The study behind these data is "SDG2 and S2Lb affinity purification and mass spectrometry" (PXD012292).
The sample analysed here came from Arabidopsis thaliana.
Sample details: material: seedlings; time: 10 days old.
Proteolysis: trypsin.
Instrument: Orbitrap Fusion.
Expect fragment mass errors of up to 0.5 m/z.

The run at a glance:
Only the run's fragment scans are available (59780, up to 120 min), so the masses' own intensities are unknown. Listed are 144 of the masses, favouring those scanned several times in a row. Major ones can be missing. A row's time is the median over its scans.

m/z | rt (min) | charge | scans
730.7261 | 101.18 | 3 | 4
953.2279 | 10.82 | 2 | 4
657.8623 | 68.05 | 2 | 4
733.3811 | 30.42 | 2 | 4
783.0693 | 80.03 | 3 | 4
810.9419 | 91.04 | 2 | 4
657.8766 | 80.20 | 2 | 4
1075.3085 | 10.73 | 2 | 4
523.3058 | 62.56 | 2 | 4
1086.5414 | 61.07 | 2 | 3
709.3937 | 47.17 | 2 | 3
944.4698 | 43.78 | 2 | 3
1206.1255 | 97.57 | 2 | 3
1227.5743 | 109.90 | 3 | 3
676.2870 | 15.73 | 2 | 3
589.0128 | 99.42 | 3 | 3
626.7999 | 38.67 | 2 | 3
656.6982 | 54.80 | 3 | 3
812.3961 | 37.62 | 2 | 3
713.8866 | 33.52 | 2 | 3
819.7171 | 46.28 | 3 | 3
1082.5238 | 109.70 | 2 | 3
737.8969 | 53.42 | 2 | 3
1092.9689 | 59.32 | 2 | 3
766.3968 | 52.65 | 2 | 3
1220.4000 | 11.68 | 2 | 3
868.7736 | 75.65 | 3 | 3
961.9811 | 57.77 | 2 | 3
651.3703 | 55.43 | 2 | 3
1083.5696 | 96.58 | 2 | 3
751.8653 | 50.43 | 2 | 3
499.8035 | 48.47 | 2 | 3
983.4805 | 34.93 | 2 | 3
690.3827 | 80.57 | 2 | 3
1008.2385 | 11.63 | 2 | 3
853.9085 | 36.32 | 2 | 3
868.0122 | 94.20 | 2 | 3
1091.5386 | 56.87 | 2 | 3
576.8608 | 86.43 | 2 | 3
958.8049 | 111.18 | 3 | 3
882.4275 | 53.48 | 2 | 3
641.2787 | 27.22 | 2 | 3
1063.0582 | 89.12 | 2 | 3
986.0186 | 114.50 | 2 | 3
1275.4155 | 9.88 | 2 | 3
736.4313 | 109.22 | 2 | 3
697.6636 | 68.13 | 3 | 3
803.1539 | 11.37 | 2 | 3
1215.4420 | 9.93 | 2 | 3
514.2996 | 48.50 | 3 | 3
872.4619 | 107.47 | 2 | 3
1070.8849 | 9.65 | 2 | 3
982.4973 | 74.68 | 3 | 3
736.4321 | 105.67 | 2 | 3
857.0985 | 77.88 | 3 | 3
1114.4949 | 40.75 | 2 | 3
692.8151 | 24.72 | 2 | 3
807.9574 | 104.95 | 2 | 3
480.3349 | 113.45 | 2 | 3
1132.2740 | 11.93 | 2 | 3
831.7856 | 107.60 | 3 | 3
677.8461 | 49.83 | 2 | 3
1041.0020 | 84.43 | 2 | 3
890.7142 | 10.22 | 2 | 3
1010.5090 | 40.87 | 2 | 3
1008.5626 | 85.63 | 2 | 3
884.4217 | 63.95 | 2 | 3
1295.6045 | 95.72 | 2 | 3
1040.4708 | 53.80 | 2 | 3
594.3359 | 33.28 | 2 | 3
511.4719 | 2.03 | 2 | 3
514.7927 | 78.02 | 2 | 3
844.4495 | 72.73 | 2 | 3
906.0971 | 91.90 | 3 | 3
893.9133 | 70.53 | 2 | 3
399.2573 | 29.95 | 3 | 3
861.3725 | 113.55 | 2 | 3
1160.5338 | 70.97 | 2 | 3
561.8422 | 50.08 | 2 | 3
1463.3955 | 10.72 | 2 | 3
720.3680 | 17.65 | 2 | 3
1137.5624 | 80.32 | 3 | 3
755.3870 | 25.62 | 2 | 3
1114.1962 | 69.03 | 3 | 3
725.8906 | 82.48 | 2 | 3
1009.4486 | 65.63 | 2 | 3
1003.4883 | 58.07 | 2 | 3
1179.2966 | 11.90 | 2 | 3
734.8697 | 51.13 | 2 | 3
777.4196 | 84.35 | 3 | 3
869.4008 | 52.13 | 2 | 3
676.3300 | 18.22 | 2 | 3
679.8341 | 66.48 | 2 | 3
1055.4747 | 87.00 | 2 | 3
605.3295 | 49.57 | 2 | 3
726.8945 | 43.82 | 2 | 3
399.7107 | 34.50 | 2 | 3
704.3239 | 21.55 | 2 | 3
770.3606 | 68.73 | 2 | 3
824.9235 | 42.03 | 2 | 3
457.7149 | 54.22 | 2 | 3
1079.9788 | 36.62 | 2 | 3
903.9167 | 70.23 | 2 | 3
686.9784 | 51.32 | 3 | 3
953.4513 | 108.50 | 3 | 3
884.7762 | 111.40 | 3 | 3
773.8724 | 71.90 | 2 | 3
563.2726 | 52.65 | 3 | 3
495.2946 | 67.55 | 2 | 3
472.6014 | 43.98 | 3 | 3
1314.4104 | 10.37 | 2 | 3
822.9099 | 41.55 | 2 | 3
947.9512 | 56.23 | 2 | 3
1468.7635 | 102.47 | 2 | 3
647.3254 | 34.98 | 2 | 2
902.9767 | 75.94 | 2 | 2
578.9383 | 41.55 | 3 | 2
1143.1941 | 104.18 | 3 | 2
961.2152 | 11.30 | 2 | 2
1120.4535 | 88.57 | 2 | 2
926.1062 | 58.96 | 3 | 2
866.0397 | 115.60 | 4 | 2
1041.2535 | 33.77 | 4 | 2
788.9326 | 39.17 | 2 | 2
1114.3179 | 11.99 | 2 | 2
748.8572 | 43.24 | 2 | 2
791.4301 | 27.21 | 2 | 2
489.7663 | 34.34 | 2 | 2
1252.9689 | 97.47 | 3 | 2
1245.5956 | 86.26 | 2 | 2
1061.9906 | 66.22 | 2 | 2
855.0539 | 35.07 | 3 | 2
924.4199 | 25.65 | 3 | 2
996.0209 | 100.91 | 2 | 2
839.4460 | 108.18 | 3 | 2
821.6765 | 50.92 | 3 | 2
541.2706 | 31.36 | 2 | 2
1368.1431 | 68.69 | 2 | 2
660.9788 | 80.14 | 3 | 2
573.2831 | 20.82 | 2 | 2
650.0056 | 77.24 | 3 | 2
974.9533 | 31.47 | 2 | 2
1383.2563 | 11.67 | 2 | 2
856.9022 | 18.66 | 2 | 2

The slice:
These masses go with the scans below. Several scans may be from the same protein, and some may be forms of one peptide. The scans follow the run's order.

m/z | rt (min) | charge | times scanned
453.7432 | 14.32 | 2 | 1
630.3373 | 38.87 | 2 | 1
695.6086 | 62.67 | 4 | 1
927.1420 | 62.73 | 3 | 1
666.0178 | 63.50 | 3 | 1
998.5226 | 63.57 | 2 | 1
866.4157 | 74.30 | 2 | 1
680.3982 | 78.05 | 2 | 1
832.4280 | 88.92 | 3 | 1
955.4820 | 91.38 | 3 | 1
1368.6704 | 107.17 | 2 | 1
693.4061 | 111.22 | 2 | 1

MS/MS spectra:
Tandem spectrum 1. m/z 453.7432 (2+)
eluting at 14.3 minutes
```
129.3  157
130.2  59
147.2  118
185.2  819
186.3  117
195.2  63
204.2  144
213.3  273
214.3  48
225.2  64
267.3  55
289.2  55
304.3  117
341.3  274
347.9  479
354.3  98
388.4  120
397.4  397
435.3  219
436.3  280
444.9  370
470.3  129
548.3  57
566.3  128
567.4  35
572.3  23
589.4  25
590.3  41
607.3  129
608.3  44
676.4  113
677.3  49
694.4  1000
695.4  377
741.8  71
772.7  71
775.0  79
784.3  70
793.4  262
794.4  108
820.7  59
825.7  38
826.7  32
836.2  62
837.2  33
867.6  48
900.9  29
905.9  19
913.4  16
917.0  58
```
Peaks accounted for: 147.2: y1, 204.2: y2, 341.3: y3, 470.3: y4, 607.3: y5, 304.3: y5(2+), 694.4: y6, 347.9: y6(2+), 793.4: y7, 397.4: y7(2+), 213.3: b2, 566.3: b5, 129.3: y1-18, 589.4: y5-18, 590.3: y5-17, 676.4: y6-18, 388.4: y7-18(2+), 195.2: b2-18, 548.3: b5-18, 185.2: a2, 444.9: precursor-18(2+), 567.4: b5 iso1, 608.3: y5 iso1, 695.4: y6 iso1, 794.4: y7 iso1
Peptide call: IVSHEHGK
Estimated confidence: 0.99
Lower-ranked matches: none

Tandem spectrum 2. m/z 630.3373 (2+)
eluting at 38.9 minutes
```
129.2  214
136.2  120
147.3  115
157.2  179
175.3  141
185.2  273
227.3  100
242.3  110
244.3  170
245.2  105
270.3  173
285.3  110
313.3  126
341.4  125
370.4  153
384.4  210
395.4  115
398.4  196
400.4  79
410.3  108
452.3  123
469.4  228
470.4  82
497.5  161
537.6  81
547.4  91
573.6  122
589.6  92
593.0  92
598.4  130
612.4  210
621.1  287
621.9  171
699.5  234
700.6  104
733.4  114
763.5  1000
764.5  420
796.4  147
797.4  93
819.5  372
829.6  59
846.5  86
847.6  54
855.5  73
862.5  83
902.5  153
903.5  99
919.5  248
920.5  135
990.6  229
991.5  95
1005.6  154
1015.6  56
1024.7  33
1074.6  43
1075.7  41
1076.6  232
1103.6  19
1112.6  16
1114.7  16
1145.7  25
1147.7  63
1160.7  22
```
Peaks accounted for: 147.3: y1, 763.5: y7, 862.5: y8, 919.5: y9, 990.6: y10, 1103.6: y11, 1160.7: y12, 157.2: b2, 270.3: b3, 341.4: b4, 398.4: b5, 497.5: b6, 902.5: y9-17, 242.3: a3, 313.3: a4, 370.4: a5, 469.4: a6, 129.2: a2 or y1-18, 764.5: y7 iso1, 903.5: y9-17 iso1, 920.5: y9 iso1, 991.5: y10 iso1
Peptide call: VGIAGVPGDTVM(+15.99)K
Estimated confidence: 0.98
Lower-ranked matches: none

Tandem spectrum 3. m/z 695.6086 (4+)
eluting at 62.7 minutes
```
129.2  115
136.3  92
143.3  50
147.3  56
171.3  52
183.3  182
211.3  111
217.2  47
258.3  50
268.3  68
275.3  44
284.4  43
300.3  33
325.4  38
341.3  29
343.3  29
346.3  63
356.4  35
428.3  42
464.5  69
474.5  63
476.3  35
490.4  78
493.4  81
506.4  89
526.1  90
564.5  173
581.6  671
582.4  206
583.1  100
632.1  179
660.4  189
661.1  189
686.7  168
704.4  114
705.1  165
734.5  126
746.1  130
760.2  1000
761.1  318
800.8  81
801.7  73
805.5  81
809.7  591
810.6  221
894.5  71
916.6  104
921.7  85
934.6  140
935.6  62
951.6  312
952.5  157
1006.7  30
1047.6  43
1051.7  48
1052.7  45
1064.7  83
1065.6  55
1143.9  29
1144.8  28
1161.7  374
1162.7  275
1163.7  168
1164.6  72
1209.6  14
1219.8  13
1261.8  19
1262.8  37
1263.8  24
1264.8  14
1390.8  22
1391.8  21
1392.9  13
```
Peaks accounted for: 147.3: y1, 275.3: y2, 346.3: y3, 493.4: y4, 564.5: y5, 734.5: y7, 894.5: y8, 951.6: y9, 1064.7: y10, 1161.7: y11, 581.6: y11(2+), 526.1: b10(2+), 1262.8: b12, 632.1: b12(2+), 1390.8: b14, 760.2: b15(2+), 809.7: b16(2+), 1051.7: b21(2+), 1143.9: b23(2+), 129.2: y1-18, 1047.6: y10-17, 800.8: b16-18(2+), 660.4: b13(2+) or y6-17, 136.3: immonium Y, 952.5: y9 iso1, 1065.6: y10 iso1, 1162.7: y11 iso1, 1263.8: b12 iso1, 1391.8: b14 iso1
Peptide call: KESSFYGGHGIVGAQVPLGC(+57.02)GIAFAQK via the M+1 peak
Estimated confidence: 0.99
Lower-ranked matches: none

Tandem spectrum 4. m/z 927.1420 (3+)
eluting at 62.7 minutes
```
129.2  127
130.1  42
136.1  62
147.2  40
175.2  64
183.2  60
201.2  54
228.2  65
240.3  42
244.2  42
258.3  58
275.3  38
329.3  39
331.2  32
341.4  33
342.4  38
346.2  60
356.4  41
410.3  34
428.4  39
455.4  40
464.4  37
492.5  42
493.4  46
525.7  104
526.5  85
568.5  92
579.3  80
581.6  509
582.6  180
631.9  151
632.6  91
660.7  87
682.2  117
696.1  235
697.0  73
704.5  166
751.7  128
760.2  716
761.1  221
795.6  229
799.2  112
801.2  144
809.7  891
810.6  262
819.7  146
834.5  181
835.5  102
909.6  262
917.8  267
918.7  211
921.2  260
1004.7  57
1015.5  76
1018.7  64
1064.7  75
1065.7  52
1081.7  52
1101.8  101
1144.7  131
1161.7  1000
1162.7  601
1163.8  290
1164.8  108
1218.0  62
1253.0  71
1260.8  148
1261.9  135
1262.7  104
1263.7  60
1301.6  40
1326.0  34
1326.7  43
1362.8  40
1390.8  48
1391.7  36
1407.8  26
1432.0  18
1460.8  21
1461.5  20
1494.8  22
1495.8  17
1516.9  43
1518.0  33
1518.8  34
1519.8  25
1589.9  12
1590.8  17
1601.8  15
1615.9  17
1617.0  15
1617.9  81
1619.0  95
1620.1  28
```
Peaks accounted for: 147.2: y1, 275.3: y2, 346.2: y3, 493.4: y4, 1064.7: y10, 1161.7: y11, 581.6: y11(2+), 1260.8: y12, 1516.9: y15, 1615.9: y16, 1218.0: y24(2+), 1326.0: y26(2+), 579.3: b5, 525.7: b10(2+), 631.9: b12(2+), 660.7: b13(2+), 1390.8: b14, 696.1: b14(2+), 1518.8: b15, 760.2: b15(2+), 1617.9: b16, 809.7: b16(2+), 129.2: y1-18, 329.3: y3-17, 1144.7: y11-17, 240.3: b2-18, 921.2: precursor-18(3+), 136.1: immonium Y, 1065.7: y10 iso1, 1162.7: y11 iso1, 1261.9: y12 iso1, 1391.7: b14 iso1, 1518.0: y15 iso1, 1519.8: b15 iso1, 1617.0: y16 iso1, 1619.0: b16 iso1
Peptide call: KESSFYGGHGIVGAQVPLGC(+57.02)GIAFAQK via the M+1 peak
Estimated confidence: 0.98
Lower-ranked matches: none

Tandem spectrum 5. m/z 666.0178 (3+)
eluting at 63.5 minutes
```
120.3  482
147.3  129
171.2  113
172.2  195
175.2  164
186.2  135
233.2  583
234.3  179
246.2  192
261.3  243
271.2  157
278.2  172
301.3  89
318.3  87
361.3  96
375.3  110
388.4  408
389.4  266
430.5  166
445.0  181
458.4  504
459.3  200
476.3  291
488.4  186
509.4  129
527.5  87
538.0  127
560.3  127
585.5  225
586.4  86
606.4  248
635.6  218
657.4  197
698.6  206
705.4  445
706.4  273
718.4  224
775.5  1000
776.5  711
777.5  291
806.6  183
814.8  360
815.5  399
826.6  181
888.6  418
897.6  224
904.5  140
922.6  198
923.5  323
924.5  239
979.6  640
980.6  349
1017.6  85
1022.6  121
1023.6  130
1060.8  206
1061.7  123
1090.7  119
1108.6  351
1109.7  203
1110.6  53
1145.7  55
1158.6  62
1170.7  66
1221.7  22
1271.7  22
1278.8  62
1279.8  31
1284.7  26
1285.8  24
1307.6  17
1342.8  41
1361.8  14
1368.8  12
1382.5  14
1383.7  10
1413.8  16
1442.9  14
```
Peaks accounted for: 147.3: y1, 488.4: y4, 635.6: y5, 318.3: y5(2+), 922.6: y8, 979.6: y9, 1108.6: y10, 1221.7: y11, 1278.8: y12, 826.6: y15(2+), 458.4: b4, 278.2: b5(2+), 718.4: b6, 775.5: b7, 388.4: b7(2+), 888.6: b8, 445.0: b8(2+), 1017.6: b9, 509.4: b9(2+), 538.0: b10(2+), 1361.8: b13, 904.5: y8-18, 1090.7: y10-18, 120.3: immonium F, 459.3: b4 iso1, 980.6: y9 iso1, 1109.7: y10 iso1, 1279.8: y12 iso1
Peptide call: RTSIPYGLEGGTEFVLEK
Estimated confidence: 0.99
Lower-ranked matches: none

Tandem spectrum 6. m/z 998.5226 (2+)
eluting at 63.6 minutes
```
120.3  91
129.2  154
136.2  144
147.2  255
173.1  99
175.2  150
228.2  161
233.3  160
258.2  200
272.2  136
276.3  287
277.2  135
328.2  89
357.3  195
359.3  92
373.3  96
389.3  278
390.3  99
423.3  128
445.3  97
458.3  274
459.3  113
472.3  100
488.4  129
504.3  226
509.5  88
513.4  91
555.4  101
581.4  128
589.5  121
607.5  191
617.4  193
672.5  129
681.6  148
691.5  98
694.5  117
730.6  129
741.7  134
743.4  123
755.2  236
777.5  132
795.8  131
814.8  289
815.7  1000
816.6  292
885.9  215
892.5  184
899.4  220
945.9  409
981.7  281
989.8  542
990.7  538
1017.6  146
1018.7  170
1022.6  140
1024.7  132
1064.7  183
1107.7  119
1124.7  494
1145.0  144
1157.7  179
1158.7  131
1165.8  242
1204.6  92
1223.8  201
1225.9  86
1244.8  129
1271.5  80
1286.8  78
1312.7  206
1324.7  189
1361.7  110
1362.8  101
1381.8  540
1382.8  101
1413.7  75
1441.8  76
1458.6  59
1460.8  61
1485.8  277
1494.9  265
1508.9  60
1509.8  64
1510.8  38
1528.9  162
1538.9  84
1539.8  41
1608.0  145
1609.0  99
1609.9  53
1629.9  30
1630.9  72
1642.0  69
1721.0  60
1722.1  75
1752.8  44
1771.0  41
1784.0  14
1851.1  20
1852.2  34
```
Same neutral mass as scan 5, at another charge and at about the same time. The peaks in common include that scan's b4, b9, b9(2+), b13, y1 and y4.
Peaks accounted for: 147.2: y1, 276.3: y2, 389.3: y3, 488.4: y4, 1441.8: y13, 1538.9: y14, 258.2: b2, 458.3: b4, 555.4: b5, 1017.6: b9, 509.5: b9(2+), 1361.7: b13, 681.6: b13(2+), 1508.9: b14, 1608.0: b15, 617.4: y5-18, 328.2: b3-17, 129.2: a1, 989.8: precursor-18(2+), 120.3: immonium F, 136.2: immonium Y, 390.3: y3 iso1, 459.3: b4 iso1, 1362.8: b13 iso1, 1509.8: b14 iso1, 1539.8: y14 iso1, 1609.0: b15 iso1
Peptide call: RTSIPYGLEGGTEFVLEK
Estimated confidence: 0.99
Lower-ranked matches: none

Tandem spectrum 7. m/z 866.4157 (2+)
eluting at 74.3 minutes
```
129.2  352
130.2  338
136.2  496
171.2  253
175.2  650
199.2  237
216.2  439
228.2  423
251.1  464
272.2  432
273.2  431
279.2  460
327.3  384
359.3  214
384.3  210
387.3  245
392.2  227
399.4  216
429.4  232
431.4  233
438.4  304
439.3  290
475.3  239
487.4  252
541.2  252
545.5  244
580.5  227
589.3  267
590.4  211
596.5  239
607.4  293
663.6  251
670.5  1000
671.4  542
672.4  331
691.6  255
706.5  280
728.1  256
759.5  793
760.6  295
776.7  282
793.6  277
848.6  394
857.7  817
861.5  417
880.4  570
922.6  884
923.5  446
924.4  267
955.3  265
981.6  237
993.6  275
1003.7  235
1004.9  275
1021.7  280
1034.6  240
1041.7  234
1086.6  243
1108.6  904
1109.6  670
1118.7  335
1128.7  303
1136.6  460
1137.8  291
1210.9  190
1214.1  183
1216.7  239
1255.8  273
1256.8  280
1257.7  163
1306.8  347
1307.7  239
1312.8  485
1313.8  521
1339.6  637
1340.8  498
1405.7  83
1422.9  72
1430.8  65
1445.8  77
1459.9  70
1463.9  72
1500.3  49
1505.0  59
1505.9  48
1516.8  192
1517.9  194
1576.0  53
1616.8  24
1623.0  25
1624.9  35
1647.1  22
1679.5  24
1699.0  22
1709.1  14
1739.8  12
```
Peaks accounted for: 175.2: y1, 487.4: y4, 759.5: y7, 922.6: y8, 1108.6: y9, 1255.8: y10, 1312.8: y11, 1459.9: y12, 1516.8: y13, 216.2: b2, 399.4: y3-17, 199.2: b2-17, 607.4: b6-17, 392.2: a4, 857.7: precursor-18(2+), 136.2: immonium Y, 760.6: y7 iso1, 923.5: y8 iso1, 1109.6: y9 iso1, 1517.9: y13 iso1
Peptide call: SQGFGFWYSNAAQLR
Estimated confidence: 0.99
Lower-ranked matches: none

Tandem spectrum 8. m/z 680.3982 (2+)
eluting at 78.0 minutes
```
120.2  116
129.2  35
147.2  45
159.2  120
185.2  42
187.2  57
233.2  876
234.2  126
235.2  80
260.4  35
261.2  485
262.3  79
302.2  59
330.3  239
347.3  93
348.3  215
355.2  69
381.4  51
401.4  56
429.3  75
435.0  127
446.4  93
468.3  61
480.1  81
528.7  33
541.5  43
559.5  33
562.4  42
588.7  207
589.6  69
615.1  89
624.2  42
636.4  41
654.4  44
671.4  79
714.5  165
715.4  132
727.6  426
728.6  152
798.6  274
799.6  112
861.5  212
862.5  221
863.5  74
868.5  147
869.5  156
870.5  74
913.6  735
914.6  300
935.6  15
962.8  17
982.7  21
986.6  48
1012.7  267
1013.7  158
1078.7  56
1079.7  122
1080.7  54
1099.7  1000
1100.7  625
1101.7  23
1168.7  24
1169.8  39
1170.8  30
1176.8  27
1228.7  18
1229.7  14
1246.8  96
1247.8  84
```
Peaks accounted for: 147.2: y1, 260.4: y2, 347.3: y3, 446.4: y4, 559.5: y5, 727.6: y7, 798.6: y8, 913.6: y9, 1012.7: y10, 1099.7: y11, 1246.8: y12, 261.2: b2, 348.3: b3, 562.4: b5, 129.2: y1-18, 1228.7: y12-18, 615.1: y12-18(2+), 429.3: b4-18, 233.2: a2, 330.3: b3-18 or y3-17, 671.4: precursor-18(2+), 120.2: immonium F, 728.6: y7 iso1, 799.6: y8 iso1, 1247.8: y12 iso1
Peptide call: IFSVDAPAIVSLK
Estimated confidence: 0.99
Lower-ranked matches: none

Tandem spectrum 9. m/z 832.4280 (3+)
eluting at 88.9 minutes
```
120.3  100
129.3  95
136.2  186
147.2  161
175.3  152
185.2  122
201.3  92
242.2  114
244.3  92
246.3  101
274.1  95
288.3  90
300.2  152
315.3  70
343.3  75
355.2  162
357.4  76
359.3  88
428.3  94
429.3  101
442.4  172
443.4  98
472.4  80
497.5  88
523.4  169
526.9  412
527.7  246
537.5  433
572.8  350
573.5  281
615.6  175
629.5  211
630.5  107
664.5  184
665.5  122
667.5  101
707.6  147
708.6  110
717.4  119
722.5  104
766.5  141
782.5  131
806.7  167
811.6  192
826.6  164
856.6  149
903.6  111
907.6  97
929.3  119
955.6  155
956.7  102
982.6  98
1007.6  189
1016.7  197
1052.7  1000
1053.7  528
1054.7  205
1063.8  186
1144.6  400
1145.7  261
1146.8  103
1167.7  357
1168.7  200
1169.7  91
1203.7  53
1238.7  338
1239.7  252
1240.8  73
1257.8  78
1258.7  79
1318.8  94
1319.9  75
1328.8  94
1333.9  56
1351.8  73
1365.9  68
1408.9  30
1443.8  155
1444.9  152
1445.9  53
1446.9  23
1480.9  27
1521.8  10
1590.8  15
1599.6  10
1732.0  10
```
Peaks accounted for: 175.3: y1, 288.3: y2, 664.5: y5, 811.6: y6, 955.6: y8, 1052.7: y9, 526.9: y9(2+), 1167.7: y10, 1238.7: y11, 1351.8: y12, 343.3: b3, 442.4: b4, 903.6: b9, 1016.7: b10, 537.5: b11(2+), 1144.6: b12, 572.8: b12(2+), 1257.8: b13, 629.5: b13(2+), 1328.8: b14, 1443.8: b15, 722.5: b15(2+), 1333.9: y12-18, 667.5: y12-18(2+), 1203.7: y23-18(2+), 907.6: b19-18(2+), 315.3: a3, 826.6: precursor-18(3+), 120.3: immonium F, 136.2: immonium Y, 956.7: y8 iso1, 1053.7: y9 iso1, 1145.7: b12 iso1, 1168.7: y10 iso1, 1239.7: y11 iso1, 1444.9: b15 iso1
Peptide call: ADRVPGYSGLGAIADPGSFFTQIR
Estimated confidence: 0.99
Lower-ranked matches: none

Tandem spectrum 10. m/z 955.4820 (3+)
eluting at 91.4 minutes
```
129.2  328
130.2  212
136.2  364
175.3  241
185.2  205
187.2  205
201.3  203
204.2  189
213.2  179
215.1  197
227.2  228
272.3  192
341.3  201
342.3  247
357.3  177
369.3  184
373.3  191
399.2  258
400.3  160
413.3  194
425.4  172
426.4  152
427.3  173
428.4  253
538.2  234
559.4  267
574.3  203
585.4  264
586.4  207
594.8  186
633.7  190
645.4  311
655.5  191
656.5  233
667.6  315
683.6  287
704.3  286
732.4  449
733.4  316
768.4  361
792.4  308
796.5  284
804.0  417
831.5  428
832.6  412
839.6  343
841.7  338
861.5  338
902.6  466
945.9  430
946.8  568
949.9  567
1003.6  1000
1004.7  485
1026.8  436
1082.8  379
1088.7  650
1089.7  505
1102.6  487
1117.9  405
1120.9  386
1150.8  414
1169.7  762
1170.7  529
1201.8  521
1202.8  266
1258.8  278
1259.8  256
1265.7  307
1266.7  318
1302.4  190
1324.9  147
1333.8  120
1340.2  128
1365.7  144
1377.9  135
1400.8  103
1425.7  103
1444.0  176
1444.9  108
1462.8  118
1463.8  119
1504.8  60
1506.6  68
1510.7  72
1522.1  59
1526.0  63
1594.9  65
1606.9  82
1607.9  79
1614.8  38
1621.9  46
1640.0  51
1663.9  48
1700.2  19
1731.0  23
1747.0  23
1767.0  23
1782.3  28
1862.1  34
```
Peaks accounted for: 425.4: y3, 645.4: y5, 732.4: y6, 831.5: y7, 902.6: y8, 1003.6: y9, 1102.6: y10, 1265.7: y11, 633.7: y11(2+), 1606.9: y14, 804.0: y14(2+), 1663.9: y15, 357.3: b7(2+), 1088.7: b10, 1201.8: b11, 1258.8: b12, 1862.1: b17, 1302.4: b24(2+), 129.2: y1-18, 428.4: a4, 213.2: b2-17 or y3(2+), 949.9: precursor-18(3+), 136.2: immonium Y, 1004.7: y9 iso1, 1089.7: b10 iso1, 1202.8: b11 iso1, 1259.8: b12 iso1, 1607.9: y14 iso1
Peptide call: KTLLGAEEFVLGPDEYVTAVSGYYDK
Estimated confidence: 0.99
Lower-ranked matches: none

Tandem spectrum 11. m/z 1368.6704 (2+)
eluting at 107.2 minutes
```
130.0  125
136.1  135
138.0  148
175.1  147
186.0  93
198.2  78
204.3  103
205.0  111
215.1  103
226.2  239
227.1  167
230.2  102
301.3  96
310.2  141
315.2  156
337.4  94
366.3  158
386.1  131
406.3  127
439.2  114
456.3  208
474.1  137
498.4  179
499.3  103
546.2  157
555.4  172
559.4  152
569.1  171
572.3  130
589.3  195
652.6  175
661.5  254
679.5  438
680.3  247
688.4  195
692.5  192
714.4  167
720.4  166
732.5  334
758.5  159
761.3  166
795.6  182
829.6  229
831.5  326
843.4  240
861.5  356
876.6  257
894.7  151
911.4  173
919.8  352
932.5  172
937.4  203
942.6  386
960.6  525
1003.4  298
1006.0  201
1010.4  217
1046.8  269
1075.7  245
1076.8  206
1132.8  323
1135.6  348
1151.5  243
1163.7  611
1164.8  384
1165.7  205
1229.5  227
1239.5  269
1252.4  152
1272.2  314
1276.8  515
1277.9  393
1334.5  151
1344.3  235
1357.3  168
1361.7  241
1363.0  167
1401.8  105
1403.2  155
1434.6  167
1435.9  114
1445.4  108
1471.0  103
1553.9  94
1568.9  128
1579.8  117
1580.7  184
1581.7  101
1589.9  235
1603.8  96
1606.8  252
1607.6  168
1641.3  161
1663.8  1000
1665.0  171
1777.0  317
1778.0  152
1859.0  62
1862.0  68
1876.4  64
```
Compared with scan 10, this peptide measures about 128.10 Da lighter. Shared peaks include that scan's y6, y7, y9, y14 and y15. Shifted by that mass: that scan's b10 to 960.6 (b9 here).
Peaks accounted for: 732.5: y6, 831.5: y7, 1003.4: y9, 1606.8: y14, 1663.8: y15, 1777.0: y16, 456.3: b5, 714.4: b7, 861.5: b8, 960.6: b9, 1859.0: y17-17, 198.2: b2-17, 310.2: b3-18, 843.4: b8-18, 942.6: b9-18, 932.5: a9, 136.1: immonium Y, 1665.0: y15 iso1, 1778.0: y16 iso1
Peptide call: TLLGAEEFVLGPDEYVTAVSGYYDK
Estimated confidence: 0.90
Lower-ranked matches: none

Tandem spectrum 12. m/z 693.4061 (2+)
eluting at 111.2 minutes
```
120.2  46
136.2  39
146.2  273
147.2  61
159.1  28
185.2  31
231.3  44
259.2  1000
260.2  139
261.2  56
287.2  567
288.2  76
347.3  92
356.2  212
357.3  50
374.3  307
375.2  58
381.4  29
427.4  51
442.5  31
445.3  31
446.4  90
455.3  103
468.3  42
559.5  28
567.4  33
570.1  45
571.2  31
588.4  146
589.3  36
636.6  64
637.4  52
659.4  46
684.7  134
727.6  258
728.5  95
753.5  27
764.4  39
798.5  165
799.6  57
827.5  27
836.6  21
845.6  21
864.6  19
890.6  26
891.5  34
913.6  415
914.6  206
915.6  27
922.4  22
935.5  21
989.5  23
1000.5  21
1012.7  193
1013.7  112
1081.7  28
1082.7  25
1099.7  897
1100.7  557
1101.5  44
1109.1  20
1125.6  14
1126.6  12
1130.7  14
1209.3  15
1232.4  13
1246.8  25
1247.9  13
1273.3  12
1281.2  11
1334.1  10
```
Peaks accounted for: 147.2: y1, 260.2: y2, 347.3: y3, 446.4: y4, 559.5: y5, 727.6: y7, 798.5: y8, 913.6: y9, 1012.7: y10, 1099.7: y11, 1246.8: y12, 287.2: b2, 374.3: b3, 588.4: b5, 659.4: b6, 827.5: b8, 1081.7: y11-18, 356.2: b3-18, 455.3: b4-18, 259.2: a2, 445.3: a4, 684.7: precursor-18(2+), 120.2: immonium F, 375.2: b3 iso1, 589.3: b5 iso1, 728.5: y7 iso1, 914.6: y9 iso1, 1013.7: y10 iso1, 1100.7: y11 iso1, 1247.9: y12 iso1
Peptide call: (+26.02)-IFSVDAPAIVSLK
Estimated confidence: 0.40
Lower-ranked matches: none

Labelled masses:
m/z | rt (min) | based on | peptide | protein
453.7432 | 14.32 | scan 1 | IVSHEHGK | JAL35
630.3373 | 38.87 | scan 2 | VGIAGVPGDTVM(+15.99)K | PLC2
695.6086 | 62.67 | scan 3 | KESSFYGGHGIVGAQVPLGC(+57.02)GIAFAQK via the M+1 peak | E1 ALPHA
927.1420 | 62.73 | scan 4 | KESSFYGGHGIVGAQVPLGC(+57.02)GIAFAQK via the M+1 peak | E1 ALPHA
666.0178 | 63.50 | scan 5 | RTSIPYGLEGGTEFVLEK | JAL35
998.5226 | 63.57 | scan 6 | RTSIPYGLEGGTEFVLEK | JAL35
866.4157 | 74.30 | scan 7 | SQGFGFWYSNAAQLR | Transducin family protein / WD-40 repeat family protein (F4IJ68)
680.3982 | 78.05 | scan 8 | IFSVDAPAIVSLK | JAL35
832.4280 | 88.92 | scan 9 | ADRVPGYSGLGAIADPGSFFTQIR | Transducin family protein / WD-40 repeat family protein (F4IJ68)
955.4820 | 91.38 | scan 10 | KTLLGAEEFVLGPDEYVTAVSGYYDK | JAL35
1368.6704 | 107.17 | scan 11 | TLLGAEEFVLGPDEYVTAVSGYYDK | JAL35
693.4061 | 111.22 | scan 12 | (+26.02)-IFSVDAPAIVSLK (only a guess) | JAL35, if the peptide is right

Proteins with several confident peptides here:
- Scans 1, 5, 6, 8, 10 and 11: 5 peptides of Jacalin-related lectin 35 (JAL35, O04309). These scans cover residues 50-57, 362-400 and 406-423 of its 451 residues. Scan 12 may belong here too.
- Scans 7 and 9: 2 peptides of Transducin family protein / WD-40 repeat family protein (At2g46560, F4IJ68). These scans cover residues 1234-1248 and 2145-2168 of its 2513 residues.